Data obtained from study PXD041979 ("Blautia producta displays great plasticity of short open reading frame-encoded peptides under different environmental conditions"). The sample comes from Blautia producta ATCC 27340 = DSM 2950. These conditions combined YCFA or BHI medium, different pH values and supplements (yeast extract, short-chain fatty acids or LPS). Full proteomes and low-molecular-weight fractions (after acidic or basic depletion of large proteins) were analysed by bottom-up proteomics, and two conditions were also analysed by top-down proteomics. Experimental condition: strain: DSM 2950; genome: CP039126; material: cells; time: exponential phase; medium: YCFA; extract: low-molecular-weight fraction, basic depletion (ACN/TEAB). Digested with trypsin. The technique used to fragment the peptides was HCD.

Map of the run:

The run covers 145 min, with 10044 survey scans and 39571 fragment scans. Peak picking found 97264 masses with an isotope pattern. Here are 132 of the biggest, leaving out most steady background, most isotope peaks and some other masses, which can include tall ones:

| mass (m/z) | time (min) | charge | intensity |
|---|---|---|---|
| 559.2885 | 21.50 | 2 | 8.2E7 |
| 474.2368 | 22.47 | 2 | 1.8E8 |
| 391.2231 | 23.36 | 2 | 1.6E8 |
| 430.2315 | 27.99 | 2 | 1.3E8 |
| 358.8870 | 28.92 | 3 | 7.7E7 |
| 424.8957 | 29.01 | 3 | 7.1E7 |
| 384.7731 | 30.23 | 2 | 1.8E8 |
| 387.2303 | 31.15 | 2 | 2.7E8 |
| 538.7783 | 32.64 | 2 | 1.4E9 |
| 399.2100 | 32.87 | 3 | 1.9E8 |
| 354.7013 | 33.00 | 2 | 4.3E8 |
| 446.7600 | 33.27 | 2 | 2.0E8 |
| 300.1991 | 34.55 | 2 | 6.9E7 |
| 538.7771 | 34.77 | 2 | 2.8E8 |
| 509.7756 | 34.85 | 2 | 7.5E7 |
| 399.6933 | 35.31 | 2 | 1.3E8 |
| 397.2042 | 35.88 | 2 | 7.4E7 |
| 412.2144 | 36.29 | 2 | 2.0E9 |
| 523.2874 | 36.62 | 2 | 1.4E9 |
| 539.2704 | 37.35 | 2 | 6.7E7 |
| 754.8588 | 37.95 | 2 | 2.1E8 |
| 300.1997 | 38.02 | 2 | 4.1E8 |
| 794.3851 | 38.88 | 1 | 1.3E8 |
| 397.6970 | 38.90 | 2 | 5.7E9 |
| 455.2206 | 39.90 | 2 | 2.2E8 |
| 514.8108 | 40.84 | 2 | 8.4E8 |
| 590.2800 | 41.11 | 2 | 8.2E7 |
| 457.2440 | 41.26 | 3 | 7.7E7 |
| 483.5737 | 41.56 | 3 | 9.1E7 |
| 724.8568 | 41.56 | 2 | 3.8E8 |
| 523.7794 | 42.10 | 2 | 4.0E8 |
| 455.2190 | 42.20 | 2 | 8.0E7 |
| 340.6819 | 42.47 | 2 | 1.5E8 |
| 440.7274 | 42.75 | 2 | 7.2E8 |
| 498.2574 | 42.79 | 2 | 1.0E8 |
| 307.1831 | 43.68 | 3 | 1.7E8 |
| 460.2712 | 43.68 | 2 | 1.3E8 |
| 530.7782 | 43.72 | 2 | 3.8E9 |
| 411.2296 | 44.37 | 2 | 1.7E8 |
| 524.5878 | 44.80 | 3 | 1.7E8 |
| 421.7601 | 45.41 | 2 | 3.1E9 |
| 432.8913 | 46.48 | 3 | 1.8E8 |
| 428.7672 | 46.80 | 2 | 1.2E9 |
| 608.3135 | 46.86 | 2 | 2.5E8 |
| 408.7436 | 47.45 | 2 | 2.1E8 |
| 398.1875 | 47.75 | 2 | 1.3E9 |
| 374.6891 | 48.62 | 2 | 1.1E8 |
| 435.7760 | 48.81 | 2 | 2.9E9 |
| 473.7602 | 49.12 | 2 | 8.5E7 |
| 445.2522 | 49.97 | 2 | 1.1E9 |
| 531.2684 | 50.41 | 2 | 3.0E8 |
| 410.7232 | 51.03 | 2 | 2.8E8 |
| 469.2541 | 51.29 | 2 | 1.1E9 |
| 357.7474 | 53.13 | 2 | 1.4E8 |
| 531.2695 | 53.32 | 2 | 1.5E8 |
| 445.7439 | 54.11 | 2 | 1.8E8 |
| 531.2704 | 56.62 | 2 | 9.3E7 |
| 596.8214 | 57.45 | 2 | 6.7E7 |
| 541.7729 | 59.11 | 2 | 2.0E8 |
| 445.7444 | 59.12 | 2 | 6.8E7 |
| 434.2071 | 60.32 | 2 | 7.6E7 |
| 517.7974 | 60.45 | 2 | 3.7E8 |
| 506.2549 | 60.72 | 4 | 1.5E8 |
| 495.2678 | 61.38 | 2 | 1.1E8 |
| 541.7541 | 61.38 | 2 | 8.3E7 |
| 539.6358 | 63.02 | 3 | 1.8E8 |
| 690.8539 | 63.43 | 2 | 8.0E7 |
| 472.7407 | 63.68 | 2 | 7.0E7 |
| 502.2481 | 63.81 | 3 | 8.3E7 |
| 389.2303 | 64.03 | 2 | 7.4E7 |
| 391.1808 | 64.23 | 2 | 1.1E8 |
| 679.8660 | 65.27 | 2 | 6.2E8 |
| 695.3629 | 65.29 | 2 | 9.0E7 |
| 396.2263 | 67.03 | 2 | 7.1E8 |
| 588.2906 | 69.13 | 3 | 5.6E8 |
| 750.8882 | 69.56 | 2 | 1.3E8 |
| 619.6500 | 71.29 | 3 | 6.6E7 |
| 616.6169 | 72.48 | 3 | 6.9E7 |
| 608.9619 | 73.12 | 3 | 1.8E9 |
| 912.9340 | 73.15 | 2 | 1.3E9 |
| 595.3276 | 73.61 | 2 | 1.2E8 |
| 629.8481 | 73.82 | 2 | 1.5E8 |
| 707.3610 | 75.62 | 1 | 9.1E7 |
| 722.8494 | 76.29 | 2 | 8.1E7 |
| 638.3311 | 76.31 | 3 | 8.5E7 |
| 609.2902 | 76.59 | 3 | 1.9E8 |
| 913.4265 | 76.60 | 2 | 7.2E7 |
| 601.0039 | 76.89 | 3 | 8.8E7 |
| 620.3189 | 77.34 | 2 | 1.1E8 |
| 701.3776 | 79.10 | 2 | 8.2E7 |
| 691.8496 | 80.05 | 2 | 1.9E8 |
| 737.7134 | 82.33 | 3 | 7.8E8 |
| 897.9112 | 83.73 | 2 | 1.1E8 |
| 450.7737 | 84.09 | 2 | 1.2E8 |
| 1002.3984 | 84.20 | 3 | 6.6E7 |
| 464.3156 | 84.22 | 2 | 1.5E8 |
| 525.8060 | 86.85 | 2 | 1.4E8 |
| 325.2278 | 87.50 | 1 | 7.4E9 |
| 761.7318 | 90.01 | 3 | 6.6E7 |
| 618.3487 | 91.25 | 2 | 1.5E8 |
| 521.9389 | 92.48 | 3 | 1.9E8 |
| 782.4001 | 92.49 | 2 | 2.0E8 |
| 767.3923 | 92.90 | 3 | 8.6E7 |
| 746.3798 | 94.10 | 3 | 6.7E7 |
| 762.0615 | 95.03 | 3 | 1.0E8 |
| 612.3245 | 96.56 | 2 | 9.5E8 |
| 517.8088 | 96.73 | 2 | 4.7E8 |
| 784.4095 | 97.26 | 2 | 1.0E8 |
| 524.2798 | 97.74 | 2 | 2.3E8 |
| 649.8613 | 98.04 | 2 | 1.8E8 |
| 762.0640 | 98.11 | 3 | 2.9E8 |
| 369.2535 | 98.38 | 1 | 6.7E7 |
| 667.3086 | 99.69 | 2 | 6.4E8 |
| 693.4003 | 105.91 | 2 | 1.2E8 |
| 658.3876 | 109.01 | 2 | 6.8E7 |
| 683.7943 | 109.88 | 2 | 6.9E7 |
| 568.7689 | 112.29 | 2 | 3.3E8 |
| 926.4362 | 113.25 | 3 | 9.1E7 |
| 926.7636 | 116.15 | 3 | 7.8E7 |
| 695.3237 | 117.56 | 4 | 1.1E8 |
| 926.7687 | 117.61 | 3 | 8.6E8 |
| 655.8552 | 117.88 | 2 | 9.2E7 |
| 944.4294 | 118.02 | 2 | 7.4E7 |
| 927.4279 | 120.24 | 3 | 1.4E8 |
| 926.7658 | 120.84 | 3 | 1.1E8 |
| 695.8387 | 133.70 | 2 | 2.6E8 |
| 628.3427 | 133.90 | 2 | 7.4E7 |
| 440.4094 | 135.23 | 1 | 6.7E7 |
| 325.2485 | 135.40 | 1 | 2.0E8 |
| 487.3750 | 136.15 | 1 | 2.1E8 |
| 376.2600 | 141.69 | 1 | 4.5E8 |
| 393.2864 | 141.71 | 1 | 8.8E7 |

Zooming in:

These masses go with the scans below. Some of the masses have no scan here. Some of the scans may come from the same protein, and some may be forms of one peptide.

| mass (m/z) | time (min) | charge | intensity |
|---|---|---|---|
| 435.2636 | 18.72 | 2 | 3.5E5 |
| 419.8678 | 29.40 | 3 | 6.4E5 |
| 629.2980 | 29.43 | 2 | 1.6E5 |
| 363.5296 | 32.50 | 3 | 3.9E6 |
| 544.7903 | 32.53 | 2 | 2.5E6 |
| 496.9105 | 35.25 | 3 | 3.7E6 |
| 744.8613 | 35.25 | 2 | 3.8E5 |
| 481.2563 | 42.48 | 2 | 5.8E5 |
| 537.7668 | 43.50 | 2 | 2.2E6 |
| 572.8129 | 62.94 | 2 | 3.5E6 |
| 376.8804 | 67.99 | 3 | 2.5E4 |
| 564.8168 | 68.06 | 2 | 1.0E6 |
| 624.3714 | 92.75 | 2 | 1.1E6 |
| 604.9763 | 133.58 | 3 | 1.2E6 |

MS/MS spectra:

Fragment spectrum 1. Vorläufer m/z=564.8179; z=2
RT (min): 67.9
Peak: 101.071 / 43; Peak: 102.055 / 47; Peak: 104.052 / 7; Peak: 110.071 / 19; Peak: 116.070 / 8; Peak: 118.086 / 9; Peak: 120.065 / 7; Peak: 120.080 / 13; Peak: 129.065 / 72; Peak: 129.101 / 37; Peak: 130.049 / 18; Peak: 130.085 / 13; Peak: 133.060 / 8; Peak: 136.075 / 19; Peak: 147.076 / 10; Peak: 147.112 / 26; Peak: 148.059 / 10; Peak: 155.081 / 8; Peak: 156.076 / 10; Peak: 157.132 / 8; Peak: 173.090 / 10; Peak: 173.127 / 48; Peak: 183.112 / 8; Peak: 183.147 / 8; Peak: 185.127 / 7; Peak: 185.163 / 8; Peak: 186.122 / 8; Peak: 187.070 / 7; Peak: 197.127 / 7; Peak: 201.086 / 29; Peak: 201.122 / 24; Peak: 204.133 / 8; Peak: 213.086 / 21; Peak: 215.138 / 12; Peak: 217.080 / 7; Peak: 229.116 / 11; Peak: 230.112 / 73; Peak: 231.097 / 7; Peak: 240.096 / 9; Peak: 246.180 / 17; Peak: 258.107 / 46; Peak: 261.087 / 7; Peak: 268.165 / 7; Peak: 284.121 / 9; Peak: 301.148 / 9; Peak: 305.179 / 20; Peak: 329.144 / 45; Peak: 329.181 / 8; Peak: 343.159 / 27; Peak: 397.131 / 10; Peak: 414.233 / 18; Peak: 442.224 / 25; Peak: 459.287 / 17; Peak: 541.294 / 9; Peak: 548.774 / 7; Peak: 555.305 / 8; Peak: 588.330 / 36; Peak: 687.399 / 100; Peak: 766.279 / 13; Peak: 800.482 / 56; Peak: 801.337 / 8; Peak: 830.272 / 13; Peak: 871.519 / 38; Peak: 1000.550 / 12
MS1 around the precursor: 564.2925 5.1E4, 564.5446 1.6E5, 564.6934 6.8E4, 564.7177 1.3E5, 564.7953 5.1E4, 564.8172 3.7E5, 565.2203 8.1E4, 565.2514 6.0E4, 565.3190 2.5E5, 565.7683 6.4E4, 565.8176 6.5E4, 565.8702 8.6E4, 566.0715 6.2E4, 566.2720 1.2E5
Matched peaks: 147.112 is y1+, 246.180 is y2+, 459.287 is y4+, 588.330 is y5+, 687.399 is y6+, 800.482 is y7+, 871.519 is y8+, 129.065 is b2+, 258.107 is b3+, 329.144 is b4+, 442.224 is b5+, 541.294 is b6+, 129.101 is y1-H2O+, 130.085 is y1-NH3+, 240.096 is b3-H2O+, 101.071 is a2+, 230.112 is a3+, 301.148 is a4+, 414.233 is a5+, 157.132 is int. AI-CO, 173.090 is int. AE-CO, 185.127 is int. AI, 201.086 is int. AE, 201.122 is int. VE-CO, 229.116 is int. VE, 343.159 is int. VEN, 102.055 is Imm-E
Match: GAEAIVENVVK, probability 99%
Source protein: Cysteine hydrolase (GXM18_16855, A0ABX6JA69)

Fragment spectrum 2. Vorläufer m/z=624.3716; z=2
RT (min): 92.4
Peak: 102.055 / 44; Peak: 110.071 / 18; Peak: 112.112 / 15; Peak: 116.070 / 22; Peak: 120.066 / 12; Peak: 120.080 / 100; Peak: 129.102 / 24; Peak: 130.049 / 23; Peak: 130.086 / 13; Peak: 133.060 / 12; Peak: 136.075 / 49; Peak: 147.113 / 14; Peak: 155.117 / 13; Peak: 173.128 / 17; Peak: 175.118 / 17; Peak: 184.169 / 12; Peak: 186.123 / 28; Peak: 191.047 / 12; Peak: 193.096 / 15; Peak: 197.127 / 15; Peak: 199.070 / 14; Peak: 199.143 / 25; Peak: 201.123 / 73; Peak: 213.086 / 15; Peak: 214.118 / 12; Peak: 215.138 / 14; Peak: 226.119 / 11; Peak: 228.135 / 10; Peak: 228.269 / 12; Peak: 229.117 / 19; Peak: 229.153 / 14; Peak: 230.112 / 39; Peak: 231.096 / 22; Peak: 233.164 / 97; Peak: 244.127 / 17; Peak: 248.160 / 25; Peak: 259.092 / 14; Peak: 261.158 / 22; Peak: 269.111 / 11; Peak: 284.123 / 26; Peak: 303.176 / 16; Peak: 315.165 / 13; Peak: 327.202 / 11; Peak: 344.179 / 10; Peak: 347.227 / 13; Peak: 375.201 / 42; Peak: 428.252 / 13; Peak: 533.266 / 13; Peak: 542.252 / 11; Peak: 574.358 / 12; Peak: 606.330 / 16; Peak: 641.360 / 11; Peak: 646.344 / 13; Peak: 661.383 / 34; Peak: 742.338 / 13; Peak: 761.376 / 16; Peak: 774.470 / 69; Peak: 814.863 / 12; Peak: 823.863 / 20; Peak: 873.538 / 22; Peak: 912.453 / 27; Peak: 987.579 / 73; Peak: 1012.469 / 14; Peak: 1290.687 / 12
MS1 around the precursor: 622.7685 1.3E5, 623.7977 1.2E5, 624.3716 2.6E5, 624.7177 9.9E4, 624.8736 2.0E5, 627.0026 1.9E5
Matched peaks: 147.113 is y1+, 248.160 is y2+, 347.227 is y3+, 574.358 is y5+, 661.383 is y6+, 774.470 is y7+, 873.538 is y8+, 987.579 is y9+, 261.158 is b2+, 375.201 is b3+, 129.102 is y1-H2O+, 130.086 is y1-NH3+, 233.164 is a2+, 315.165 is int. LSN, 327.202 is int. INV, 428.252 is int. LSNI, 120.080 is Imm-F
Match: FINVLSNIVTK, probability 99%
Source protein: Uncharacterized protein (GXM18_21435, A0ABX6JEU0)

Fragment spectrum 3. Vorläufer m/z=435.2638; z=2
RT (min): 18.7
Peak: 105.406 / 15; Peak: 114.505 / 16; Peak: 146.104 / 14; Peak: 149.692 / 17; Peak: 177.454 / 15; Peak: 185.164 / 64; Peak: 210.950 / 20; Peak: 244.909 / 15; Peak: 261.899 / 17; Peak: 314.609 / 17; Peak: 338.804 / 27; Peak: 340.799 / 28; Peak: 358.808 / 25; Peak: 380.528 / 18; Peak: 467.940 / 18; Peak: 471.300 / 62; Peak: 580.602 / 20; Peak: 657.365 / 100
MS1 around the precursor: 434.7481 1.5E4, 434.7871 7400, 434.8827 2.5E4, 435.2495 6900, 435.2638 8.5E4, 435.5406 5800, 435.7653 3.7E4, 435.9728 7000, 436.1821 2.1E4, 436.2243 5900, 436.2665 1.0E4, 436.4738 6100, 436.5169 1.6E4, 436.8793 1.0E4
Matched peaks: 471.300 is y4+, 657.365 is y6+, 185.164 is a2+
Match: LVGEPAKR, probability 45%
Source protein: Chaperone protein DnaK (dnaK, A0ABX6JFW4), if the peptide is right

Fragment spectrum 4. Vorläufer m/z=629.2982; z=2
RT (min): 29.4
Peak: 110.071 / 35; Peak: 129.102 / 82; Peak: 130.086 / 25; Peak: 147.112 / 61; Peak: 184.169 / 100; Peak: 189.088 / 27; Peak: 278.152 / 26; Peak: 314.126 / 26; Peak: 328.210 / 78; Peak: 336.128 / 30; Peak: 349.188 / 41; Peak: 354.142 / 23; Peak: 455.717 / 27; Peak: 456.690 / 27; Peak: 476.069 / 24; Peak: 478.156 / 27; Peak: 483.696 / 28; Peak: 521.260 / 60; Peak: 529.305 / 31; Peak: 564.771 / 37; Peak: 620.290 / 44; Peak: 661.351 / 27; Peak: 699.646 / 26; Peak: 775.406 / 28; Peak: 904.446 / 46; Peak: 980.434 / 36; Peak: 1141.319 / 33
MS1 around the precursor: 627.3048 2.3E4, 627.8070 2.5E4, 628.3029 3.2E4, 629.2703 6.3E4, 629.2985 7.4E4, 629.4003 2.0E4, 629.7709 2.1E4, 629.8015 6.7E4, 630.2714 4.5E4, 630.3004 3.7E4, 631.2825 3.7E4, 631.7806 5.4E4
Matched peaks: 147.112 is y1+, 278.152 is y2+, 349.188 is y3+, 775.406 is y7+, 904.446 is y8+, 521.260 is y9++, 564.771 is y10++, 354.142 is b3+, 980.434 is b9+, 129.102 is y1-H2O+, 130.086 is y1-NH3+, 336.128 is b3-H2O+, 189.088 is a2+, 620.290 is precursor-H2O++, 110.071 is Imm-H
Match: ESHENALQAMK, probability 99%
Source protein: Cysteine hydrolase (GXM18_16855, A0ABX6JA69)

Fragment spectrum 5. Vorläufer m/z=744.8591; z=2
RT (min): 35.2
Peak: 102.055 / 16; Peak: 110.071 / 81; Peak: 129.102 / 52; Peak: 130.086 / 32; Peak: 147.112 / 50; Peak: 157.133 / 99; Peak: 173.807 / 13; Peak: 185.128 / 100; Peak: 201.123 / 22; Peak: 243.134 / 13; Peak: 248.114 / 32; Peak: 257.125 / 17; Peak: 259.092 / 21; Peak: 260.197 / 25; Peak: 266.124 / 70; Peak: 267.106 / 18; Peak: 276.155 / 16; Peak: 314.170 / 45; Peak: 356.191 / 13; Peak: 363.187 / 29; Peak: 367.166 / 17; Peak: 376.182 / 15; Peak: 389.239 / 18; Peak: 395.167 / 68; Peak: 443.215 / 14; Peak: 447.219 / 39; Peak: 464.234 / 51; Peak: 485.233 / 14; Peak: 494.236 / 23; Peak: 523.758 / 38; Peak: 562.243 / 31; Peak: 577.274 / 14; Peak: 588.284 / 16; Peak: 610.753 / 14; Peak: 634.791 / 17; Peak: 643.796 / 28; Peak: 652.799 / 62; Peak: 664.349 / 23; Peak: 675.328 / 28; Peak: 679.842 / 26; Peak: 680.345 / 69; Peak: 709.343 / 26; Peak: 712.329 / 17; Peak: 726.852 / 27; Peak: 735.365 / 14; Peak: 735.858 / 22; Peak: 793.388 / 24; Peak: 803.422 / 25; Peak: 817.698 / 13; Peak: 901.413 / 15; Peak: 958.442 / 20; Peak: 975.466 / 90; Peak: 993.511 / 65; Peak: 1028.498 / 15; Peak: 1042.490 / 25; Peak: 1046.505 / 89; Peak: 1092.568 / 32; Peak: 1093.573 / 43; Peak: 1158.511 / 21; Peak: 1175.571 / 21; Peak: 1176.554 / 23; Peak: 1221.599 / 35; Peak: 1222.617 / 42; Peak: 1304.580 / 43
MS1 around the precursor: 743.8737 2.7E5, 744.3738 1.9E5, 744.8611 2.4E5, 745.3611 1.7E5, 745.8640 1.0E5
Matched peaks: 147.112 is y1+, 376.182 is y3+, 447.219 is y4+, 562.243 is y5+, 675.328 is y6+, 803.422 is y7+, 975.466 is y9+, 1046.505 is y10+, 523.758 is y10++, 588.284 is y11++, 1304.580 is y12+, 652.799 is y12++, 709.343 is y13++, 185.128 is b2+, 314.170 is b3+, 443.215 is b4+, 464.234 is b9++, 1042.490 is b10+, 129.102 is y1-H2O+, 130.086 is y1-NH3+, 901.413 is y8-NH3+, 958.442 is y9-NH3+, 1028.498 is y10-H2O+, 1158.511 is y11-NH3+, 643.796 is y12-H2O++, 157.133 is a2+, 735.858 is precursor-H2O++, 243.134 is int. LE, 259.092 is int. EE, 102.055 is Imm-E
Match: ALEEAGDKLDANDK, probability 99%
Source protein: Chaperone protein DnaK (dnaK, A0ABX6JFW4)

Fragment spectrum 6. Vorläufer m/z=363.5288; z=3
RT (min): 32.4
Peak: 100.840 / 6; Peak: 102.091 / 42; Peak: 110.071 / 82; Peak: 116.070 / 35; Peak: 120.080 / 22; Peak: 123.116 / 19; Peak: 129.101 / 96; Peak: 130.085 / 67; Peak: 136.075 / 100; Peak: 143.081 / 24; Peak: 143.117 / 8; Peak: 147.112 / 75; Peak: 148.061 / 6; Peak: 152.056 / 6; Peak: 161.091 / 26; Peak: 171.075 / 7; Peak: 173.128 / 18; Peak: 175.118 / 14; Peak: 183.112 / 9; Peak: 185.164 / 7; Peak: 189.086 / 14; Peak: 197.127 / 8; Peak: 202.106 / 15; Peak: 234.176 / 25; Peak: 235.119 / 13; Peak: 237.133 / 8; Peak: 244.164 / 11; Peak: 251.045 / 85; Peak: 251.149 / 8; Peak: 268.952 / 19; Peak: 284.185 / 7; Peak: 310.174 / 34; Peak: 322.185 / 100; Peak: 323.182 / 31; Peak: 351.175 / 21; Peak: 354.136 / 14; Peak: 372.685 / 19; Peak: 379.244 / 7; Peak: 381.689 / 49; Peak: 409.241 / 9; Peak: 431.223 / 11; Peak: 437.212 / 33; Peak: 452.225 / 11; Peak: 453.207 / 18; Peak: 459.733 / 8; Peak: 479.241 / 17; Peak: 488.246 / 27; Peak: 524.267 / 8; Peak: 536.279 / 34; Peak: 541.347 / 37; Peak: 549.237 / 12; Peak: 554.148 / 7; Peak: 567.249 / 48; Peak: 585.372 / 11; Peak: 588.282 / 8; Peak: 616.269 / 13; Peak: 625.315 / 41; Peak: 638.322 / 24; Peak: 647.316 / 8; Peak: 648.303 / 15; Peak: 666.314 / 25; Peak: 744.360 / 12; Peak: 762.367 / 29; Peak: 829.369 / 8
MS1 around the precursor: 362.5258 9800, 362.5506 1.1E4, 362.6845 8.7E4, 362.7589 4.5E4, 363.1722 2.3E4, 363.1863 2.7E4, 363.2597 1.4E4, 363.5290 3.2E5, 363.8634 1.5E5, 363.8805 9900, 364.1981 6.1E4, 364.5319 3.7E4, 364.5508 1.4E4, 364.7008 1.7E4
Matched peaks: 147.112 is y1+, 310.174 is y2+, 409.241 is y3+, 524.267 is y4+, 625.315 is y5+, 762.367 is y6+, 381.689 is y6++, 431.223 is y7++, 459.733 is y8++, 488.246 is y9++, 129.101 is y1-H2O+, 130.085 is y1-NH3+, 744.360 is y6-H2O+, 372.685 is y6-H2O++, 479.241 is y9-H2O++, 143.117 is a2+, 351.175 is int. GGVH, 354.136 is int. HTD, 453.207 is int. VHTD, 110.071 is Imm-H, 136.075 is Imm-Y
Match: IGGVHTDVYK, probability 99%
Source protein: DUF3887 domain-containing protein (GXM18_16005, A0ABX6J9S3)

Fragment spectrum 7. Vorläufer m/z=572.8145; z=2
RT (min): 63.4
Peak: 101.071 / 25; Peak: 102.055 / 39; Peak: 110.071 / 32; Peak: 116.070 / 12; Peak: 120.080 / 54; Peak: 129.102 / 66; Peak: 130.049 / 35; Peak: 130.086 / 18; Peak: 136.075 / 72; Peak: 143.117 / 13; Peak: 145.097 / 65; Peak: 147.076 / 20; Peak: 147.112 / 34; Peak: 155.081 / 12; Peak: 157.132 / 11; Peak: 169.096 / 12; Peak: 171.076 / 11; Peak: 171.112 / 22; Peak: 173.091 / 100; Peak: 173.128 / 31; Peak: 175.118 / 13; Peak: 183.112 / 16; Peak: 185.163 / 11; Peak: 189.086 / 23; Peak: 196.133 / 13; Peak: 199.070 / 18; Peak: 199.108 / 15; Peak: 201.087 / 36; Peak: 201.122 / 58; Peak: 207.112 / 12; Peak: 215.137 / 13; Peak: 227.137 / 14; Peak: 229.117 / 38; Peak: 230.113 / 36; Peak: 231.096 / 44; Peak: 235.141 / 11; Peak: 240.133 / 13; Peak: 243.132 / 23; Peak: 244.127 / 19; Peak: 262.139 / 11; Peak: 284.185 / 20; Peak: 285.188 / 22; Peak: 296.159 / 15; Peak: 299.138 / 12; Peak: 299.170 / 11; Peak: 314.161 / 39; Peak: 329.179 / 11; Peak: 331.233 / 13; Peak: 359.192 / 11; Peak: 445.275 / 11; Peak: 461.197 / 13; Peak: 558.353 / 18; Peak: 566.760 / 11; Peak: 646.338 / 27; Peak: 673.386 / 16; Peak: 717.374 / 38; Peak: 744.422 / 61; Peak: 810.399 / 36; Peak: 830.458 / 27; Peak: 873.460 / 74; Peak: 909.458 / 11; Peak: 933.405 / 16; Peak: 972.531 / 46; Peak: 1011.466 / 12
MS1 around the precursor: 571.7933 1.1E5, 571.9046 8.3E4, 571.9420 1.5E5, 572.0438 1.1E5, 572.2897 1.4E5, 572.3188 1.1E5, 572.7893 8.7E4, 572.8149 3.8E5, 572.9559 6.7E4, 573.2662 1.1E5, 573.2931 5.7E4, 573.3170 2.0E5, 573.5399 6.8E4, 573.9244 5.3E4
Matched peaks: 147.112 is y1+, 331.233 is y3+, 445.275 is y4+, 558.353 is y5+, 673.386 is y6+, 744.422 is y7+, 873.460 is y8+, 972.531 is y9+, 173.091 is b2+, 129.102 is y1-H2O+, 130.086 is y1-NH3+, 155.081 is b2-H2O+, 145.097 is a2+, 299.170 is int. LNA, 102.055 is Imm-E
Match: TAVEADLNALK, probability 99%
Source protein: Chaperone protein DnaK (dnaK, A0ABX6JFW4)

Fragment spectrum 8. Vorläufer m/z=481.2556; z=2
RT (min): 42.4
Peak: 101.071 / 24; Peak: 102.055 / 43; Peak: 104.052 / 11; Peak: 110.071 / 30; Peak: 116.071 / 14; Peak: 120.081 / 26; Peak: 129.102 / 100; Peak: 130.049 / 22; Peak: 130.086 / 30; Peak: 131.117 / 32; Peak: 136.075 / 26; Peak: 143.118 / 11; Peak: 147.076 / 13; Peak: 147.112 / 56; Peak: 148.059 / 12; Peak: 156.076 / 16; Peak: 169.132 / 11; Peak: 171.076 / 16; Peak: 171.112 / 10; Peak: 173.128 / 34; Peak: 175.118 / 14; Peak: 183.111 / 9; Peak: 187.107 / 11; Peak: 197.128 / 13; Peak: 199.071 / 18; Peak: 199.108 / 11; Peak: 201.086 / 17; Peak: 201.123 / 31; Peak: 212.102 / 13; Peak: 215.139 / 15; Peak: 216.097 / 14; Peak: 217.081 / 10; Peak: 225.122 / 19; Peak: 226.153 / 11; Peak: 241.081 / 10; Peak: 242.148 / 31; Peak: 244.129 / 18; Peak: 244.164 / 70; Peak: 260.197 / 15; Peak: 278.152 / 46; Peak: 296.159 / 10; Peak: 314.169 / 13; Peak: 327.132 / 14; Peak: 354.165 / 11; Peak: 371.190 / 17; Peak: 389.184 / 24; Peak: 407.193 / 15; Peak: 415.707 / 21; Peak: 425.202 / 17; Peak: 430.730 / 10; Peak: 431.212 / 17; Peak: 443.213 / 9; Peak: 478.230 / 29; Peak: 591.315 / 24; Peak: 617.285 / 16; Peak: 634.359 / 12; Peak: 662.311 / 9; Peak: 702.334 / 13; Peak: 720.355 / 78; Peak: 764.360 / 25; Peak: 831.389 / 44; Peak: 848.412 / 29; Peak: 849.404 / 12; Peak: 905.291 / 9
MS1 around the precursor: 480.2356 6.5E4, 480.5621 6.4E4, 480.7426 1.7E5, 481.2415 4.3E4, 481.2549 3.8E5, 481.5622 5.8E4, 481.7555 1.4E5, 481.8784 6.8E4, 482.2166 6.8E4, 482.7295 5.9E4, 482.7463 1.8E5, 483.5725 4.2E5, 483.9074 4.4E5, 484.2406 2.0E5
Matched peaks: 147.112 is y1+, 278.152 is y2+, 407.193 is y3+, 478.230 is y4+, 591.315 is y5+, 296.159 is y5++, 720.355 is y6+, 848.412 is y7+, 242.148 is b2+, 371.190 is b3+, 129.102 is y1-H2O+, 130.086 is y1-NH3+, 389.184 is y3-H2O+, 831.389 is y7-NH3+, 415.707 is y7-H2O++, 225.122 is b2-NH3+, 354.165 is b3-NH3+, 314.169 is int. EIA, 443.213 is int. EIAE, 101.071 is Imm-Q, 102.055 is Imm-E, 104.052 is Imm-M
Match: IQEIAEMK, probability 99%
Source protein: Large ribosomal subunit protein uL11 (rplK, A0ABX6JC51)

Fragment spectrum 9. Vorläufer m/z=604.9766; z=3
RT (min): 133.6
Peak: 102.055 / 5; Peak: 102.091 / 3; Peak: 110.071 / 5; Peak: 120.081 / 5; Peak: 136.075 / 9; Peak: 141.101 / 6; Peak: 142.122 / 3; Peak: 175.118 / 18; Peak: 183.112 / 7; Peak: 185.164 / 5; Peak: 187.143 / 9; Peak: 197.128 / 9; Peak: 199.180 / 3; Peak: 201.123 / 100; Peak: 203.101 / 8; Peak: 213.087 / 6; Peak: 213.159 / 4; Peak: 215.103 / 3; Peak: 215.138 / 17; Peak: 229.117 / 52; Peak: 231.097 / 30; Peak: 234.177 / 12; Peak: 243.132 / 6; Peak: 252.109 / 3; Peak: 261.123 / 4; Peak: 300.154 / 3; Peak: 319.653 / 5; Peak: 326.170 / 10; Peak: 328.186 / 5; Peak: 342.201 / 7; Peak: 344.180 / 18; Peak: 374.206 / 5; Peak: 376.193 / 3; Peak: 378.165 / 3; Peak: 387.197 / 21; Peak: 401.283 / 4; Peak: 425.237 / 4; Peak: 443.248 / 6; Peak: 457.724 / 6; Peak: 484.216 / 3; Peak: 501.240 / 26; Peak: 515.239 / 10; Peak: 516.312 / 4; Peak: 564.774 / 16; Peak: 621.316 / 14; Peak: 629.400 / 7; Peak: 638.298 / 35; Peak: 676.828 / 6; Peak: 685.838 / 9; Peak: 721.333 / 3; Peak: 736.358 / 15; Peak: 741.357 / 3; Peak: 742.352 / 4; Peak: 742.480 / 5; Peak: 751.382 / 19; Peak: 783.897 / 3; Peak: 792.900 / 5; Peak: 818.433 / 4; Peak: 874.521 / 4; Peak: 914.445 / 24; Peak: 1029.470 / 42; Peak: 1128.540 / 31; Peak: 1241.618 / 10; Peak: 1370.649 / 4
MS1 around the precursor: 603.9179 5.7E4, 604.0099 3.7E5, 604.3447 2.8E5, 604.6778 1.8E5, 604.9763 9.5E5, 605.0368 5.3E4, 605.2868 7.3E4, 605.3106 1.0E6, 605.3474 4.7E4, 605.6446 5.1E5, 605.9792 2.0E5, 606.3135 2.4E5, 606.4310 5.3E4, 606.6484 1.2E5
Matched peaks: 175.118 is y1+, 387.197 is y3+, 501.240 is y4+, 638.298 is y5+, 319.653 is y5++, 751.382 is y6+, 376.193 is y6++, 914.445 is y7+, 457.724 is y7++, 1029.470 is y8+, 515.239 is y8++, 1128.540 is y9+, 564.774 is y9++, 1241.618 is y10+, 621.316 is y10++, 685.838 is y11++, 736.358 is y12++, 792.900 is y13++, 229.117 is b2+, 342.201 is b3+, 443.248 is b4+, 484.216 is y4-NH3+, 676.828 is y11-H2O++, 783.897 is y13-H2O++, 425.237 is b4-H2O+, 201.123 is a2+, 185.164 is int. IV-CO, 187.143 is int. LT-CO, 197.128 is int. LT-H2O, 203.101 is int. TE-CO, 213.087 is int. PD, 213.159 is int. IV, 215.103 is int. VD, 215.138 is int. LT, 231.097 is int. TE, 243.132 is int. EI, 252.109 is int. HN, 326.170 is int. LTE-H2O, 328.186 is int. IVD, 344.180 is int. LTE, 378.165 is int. VDY, 102.055 is Imm-E, 110.071 is Imm-H, 136.075 is Imm-Y
Match: DLLTEIVDYLHNPDR, probability 99%
Source protein: ATP-dependent zinc metalloprotease FtsH (hflB, A0A7G5MNL4)

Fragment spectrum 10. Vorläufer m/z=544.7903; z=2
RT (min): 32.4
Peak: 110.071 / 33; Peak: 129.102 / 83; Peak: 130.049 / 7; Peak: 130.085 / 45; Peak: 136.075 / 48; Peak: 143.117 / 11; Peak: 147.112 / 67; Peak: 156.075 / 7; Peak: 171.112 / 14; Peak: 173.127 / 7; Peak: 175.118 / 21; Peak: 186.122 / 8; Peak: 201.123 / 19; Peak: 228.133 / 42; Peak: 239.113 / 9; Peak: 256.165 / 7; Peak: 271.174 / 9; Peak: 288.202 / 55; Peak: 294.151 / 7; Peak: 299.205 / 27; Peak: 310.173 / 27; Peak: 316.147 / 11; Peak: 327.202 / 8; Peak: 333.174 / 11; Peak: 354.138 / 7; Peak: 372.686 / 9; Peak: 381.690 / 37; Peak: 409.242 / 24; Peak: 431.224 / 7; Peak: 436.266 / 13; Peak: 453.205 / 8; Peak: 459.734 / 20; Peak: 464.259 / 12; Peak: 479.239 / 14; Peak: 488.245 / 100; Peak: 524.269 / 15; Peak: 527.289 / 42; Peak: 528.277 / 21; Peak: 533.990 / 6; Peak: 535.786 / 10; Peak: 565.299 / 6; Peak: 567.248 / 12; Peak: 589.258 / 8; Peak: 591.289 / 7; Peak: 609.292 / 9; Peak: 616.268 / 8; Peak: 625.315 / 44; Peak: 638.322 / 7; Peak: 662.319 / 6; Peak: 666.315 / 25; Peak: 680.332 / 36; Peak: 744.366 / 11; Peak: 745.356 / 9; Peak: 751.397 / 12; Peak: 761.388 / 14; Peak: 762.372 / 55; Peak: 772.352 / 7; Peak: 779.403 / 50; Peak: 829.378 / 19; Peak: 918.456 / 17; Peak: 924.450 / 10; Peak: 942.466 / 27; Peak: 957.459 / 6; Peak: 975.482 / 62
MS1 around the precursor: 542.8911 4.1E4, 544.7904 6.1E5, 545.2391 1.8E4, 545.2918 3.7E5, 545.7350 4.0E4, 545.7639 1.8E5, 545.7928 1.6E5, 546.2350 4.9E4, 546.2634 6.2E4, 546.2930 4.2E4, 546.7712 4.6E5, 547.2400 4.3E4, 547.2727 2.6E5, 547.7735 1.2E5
Same neutral mass as scan 6, at another charge and at about the same time. Shared peaks include that scan's y3+, y4+, y5+, y6+, y6++, y7++, y8++ and y9++.
Matched peaks: 147.112 is y1+, 310.173 is y2+, 409.242 is y3+, 524.269 is y4+, 625.315 is y5+, 762.372 is y6+, 381.690 is y6++, 431.224 is y7++, 918.456 is y8+, 459.734 is y8++, 975.482 is y9+, 488.245 is y9++, 171.112 is b2+, 228.133 is b3+, 327.202 is b4+, 464.259 is b5+, 680.332 is b7+, 779.403 is b8+, 942.466 is b9+, 129.102 is y1-H2O+, 130.085 is y1-NH3+, 744.366 is y6-H2O+, 372.686 is y6-H2O++, 479.239 is y9-H2O++, 662.319 is b7-H2O+, 761.388 is b8-H2O+, 924.450 is b9-H2O+, 143.117 is a2+, 299.205 is a4+, 436.266 is a5+, 535.786 is precursor-H2O++, 239.113 is int. HT, 316.147 is int. TDV, 354.138 is int. HTD, 453.205 is int. VHTD, 110.071 is Imm-H, 136.075 is Imm-Y
Match: IGGVHTDVYK, probability 99%
Source protein: DUF3887 domain-containing protein (GXM18_16005, A0ABX6J9S3)

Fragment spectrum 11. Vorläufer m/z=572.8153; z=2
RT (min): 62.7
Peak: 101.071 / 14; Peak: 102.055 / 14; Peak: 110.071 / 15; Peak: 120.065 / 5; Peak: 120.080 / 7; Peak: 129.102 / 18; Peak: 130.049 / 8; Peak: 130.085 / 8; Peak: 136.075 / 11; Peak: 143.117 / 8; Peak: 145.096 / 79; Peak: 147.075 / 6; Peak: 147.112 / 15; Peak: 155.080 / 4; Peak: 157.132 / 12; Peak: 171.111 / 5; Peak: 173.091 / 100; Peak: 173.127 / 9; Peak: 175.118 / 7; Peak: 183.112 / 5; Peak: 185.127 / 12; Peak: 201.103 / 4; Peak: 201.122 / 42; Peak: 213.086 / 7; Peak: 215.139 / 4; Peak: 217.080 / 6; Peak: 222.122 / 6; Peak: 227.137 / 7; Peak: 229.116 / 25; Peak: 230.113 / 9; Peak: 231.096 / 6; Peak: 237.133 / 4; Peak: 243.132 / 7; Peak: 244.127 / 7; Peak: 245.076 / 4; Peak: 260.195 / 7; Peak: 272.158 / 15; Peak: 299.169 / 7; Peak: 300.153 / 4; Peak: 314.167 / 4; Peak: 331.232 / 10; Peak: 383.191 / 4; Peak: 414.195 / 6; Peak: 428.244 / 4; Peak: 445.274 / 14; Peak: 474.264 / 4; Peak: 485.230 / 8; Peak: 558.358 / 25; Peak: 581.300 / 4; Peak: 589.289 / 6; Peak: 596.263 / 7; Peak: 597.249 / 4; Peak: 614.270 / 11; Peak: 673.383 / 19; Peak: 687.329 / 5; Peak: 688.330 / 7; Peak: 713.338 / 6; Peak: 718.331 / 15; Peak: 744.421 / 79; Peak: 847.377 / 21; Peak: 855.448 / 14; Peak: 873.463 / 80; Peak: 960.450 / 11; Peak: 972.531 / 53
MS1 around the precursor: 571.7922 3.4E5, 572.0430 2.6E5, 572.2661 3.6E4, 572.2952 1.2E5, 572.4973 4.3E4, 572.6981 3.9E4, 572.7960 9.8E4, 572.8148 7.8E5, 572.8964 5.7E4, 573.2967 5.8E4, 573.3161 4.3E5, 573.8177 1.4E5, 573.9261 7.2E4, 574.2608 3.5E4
The same precursor as scan 7. The peaks in common include scan 7's y1+, y3+, y4+, y5+, y6+, y7+, y8+ and y9+.
Matched peaks: 147.112 is y1+, 260.195 is y2+, 331.232 is y3+, 445.274 is y4+, 558.358 is y5+, 673.383 is y6+, 744.421 is y7+, 873.463 is y8+, 972.531 is y9+, 173.091 is b2+, 272.158 is b3+, 129.102 is y1-H2O+, 130.085 is y1-NH3+, 428.244 is y4-NH3+, 855.448 is y8-H2O+, 155.080 is b2-H2O+, 383.191 is b4-H2O+, 145.096 is a2+, 143.117 is int. AV-CO, 157.132 is int. AL-CO, 171.111 is int. AV, 185.127 is int. AL, 201.122 is int. VE-CO, 229.116 is int. VE, 299.169 is int. LNA, 300.153 is int. AVE, 414.195 is int. ADLN, 102.055 is Imm-E
Match: TAVEADLNALK, probability 99%
Source protein: Chaperone protein DnaK (dnaK, A0ABX6JFW4)

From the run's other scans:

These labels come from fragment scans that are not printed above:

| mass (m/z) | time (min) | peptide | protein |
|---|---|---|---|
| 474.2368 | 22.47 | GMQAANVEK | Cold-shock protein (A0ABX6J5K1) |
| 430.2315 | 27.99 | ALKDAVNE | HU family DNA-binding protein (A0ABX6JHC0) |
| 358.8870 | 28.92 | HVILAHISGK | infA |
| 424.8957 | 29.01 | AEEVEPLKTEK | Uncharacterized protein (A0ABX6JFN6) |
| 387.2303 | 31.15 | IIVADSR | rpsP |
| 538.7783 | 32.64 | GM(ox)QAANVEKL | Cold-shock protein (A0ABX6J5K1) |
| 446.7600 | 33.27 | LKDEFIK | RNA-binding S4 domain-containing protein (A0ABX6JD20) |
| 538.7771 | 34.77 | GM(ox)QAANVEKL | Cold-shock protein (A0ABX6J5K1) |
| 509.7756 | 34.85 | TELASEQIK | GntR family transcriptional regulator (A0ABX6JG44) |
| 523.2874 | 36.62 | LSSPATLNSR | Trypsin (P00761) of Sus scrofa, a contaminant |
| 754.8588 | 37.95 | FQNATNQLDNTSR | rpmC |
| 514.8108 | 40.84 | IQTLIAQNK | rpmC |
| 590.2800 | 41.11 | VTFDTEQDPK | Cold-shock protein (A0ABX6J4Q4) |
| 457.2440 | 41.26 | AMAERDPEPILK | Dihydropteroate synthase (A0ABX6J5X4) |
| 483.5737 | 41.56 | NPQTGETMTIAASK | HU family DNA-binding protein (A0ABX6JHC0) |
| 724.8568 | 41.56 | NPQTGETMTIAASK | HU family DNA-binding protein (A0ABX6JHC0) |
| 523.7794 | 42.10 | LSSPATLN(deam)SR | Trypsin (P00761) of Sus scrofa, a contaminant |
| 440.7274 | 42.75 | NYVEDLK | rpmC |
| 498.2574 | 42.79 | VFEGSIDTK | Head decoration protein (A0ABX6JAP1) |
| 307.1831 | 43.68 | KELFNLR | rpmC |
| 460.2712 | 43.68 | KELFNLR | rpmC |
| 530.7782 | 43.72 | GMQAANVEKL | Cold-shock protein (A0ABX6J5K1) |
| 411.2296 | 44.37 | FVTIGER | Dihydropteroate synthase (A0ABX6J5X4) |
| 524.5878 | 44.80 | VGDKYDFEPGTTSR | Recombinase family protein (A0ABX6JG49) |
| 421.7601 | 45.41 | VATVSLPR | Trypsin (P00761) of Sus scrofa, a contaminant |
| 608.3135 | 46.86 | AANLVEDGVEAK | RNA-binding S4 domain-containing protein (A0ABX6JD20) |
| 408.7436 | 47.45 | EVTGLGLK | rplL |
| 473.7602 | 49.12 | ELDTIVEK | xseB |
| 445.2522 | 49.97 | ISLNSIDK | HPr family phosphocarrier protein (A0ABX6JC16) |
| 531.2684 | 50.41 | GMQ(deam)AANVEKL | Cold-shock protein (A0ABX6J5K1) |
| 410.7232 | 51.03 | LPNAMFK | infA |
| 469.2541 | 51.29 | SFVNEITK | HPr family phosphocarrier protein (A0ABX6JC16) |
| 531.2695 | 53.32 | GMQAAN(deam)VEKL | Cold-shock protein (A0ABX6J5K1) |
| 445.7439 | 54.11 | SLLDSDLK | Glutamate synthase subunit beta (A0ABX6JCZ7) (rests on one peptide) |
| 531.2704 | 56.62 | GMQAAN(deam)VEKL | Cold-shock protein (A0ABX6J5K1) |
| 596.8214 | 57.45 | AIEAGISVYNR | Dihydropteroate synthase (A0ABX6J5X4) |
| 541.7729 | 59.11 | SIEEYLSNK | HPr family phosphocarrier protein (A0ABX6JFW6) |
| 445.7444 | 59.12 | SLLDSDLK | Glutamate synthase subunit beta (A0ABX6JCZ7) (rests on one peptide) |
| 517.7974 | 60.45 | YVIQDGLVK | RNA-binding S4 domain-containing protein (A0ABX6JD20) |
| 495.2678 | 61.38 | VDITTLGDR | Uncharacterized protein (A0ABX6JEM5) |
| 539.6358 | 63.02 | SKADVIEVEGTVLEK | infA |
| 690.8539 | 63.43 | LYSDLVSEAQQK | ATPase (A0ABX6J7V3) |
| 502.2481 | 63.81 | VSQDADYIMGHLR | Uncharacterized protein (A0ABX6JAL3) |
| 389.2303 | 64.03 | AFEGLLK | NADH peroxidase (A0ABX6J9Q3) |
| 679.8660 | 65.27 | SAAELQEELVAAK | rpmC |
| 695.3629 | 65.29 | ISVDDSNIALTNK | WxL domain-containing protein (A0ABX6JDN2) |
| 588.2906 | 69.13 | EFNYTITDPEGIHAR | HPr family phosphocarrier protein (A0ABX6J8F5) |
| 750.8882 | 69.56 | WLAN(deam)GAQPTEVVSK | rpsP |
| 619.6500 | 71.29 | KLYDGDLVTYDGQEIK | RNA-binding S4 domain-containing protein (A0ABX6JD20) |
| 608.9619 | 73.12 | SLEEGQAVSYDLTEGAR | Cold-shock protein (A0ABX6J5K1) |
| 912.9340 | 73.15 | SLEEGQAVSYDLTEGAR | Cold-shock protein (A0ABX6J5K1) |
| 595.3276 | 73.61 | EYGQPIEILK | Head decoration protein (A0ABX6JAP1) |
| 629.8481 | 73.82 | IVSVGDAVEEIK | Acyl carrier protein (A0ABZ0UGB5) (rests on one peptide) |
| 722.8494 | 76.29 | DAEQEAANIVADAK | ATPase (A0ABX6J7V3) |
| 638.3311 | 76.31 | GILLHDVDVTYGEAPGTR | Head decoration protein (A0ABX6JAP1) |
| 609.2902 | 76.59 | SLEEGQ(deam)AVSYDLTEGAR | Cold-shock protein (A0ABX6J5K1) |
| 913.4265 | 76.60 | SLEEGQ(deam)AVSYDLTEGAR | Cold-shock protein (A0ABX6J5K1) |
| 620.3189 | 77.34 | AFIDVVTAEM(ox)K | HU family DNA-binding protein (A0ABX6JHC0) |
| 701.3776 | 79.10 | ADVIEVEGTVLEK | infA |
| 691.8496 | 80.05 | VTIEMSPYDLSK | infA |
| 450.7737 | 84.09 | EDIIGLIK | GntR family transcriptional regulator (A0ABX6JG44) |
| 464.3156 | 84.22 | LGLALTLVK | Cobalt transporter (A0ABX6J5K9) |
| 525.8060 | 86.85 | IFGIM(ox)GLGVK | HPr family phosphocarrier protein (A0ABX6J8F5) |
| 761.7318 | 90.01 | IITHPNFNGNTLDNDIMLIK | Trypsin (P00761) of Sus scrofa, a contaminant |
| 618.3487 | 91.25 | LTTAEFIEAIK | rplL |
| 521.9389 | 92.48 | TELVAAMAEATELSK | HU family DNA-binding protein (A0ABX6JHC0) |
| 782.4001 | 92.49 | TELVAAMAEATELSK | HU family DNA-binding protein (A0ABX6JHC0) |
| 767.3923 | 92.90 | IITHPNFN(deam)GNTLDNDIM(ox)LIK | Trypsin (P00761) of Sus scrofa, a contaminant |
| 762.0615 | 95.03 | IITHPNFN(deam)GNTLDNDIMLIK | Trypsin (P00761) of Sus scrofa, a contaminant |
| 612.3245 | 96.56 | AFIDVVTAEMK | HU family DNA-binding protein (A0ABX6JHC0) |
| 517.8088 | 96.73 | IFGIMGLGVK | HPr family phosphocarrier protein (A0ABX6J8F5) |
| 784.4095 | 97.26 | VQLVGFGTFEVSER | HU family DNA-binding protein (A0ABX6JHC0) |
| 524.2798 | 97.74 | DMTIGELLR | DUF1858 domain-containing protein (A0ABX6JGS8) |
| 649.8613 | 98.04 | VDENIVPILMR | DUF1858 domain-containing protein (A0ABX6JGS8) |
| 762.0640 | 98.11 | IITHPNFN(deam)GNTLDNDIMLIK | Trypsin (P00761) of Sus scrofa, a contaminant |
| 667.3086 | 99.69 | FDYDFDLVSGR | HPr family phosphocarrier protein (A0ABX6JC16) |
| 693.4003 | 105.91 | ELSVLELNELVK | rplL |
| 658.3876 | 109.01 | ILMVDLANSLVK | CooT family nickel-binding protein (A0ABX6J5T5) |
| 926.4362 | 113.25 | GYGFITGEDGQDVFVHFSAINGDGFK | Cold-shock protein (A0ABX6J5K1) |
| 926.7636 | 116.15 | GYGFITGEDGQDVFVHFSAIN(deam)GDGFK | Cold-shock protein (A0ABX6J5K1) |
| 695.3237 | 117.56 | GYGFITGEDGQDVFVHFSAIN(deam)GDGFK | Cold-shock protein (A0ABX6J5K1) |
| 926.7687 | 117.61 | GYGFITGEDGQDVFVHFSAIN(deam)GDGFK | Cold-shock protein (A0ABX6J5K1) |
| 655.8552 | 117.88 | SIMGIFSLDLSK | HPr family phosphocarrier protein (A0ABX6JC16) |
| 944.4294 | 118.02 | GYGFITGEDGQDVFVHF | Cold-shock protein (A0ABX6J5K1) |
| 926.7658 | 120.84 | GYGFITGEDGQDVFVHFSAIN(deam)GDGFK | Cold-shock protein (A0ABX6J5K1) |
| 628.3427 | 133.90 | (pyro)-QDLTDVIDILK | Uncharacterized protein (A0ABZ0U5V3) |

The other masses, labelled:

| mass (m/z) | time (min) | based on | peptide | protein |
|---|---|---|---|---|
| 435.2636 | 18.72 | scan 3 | LVGEPAKR (only a guess) | dnaK, if the peptide is right |
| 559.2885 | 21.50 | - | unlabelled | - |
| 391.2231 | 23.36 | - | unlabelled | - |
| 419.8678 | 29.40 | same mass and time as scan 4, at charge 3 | ESHENALQAMK | Cysteine hydrolase (A0ABX6JA69) |
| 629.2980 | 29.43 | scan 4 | ESHENALQAMK | Cysteine hydrolase (A0ABX6JA69) |
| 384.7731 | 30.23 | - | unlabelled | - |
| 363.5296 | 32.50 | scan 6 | IGGVHTDVYK | DUF3887 domain-containing protein (A0ABX6J9S3) |
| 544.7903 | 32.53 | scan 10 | IGGVHTDVYK | DUF3887 domain-containing protein (A0ABX6J9S3) |
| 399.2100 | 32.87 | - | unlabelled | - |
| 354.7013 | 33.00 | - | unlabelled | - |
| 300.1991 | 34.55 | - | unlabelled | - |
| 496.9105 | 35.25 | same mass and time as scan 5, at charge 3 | ALEEAGDKLDANDK | dnaK |
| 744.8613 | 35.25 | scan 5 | ALEEAGDKLDANDK | dnaK |
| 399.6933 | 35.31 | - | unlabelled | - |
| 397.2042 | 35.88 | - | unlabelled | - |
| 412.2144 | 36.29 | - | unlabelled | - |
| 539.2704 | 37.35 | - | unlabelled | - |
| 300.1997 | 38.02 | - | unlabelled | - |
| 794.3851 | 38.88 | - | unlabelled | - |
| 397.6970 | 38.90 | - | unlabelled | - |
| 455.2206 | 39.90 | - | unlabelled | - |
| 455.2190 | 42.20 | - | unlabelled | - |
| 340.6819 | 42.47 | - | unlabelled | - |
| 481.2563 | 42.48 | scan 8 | IQEIAEMK | rplK |
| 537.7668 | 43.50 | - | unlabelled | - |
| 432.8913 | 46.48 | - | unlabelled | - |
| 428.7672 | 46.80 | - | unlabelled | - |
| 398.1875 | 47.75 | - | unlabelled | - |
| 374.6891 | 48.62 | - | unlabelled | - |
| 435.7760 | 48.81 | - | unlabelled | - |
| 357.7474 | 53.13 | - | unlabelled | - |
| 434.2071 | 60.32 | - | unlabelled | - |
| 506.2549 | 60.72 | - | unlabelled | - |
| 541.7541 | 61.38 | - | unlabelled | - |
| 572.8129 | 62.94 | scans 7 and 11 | TAVEADLNALK | dnaK |
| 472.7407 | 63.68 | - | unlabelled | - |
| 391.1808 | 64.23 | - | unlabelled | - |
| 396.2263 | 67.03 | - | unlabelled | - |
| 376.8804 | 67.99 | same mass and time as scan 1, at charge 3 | GAEAIVENVVK | Cysteine hydrolase (A0ABX6JA69) |
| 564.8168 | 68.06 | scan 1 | GAEAIVENVVK | Cysteine hydrolase (A0ABX6JA69) |
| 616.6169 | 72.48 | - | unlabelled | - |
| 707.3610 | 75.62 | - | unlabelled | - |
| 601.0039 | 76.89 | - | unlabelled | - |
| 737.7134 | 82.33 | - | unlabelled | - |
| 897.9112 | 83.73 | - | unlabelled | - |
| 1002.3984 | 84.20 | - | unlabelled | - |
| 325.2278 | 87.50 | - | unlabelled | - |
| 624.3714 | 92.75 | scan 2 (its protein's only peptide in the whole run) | FINVLSNIVTK | Uncharacterized protein (A0ABX6JEU0) (rests on one peptide) |
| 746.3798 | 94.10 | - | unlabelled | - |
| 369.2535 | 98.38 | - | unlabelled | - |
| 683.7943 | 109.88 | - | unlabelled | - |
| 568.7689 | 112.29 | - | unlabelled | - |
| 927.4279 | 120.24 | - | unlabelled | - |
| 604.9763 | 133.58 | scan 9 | DLLTEIVDYLHNPDR | hflB |
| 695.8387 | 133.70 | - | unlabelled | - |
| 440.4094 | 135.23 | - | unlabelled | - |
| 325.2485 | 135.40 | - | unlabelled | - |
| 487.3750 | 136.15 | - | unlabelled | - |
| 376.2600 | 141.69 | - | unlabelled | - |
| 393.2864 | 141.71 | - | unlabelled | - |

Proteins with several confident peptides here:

- Scans 1 and 4: 2 peptides of Cysteine hydrolase (GXM18_16855, A0ABX6JA69). These scans cover residues 23-33 and 155-165 of its 179 residues.
- Scans 5, 7 and 11: 2 peptides of Chaperone protein DnaK (dnaK, A0ABX6JFW4). These scans cover residues 522-546 of its 625 residues. Scan 3 may belong here too.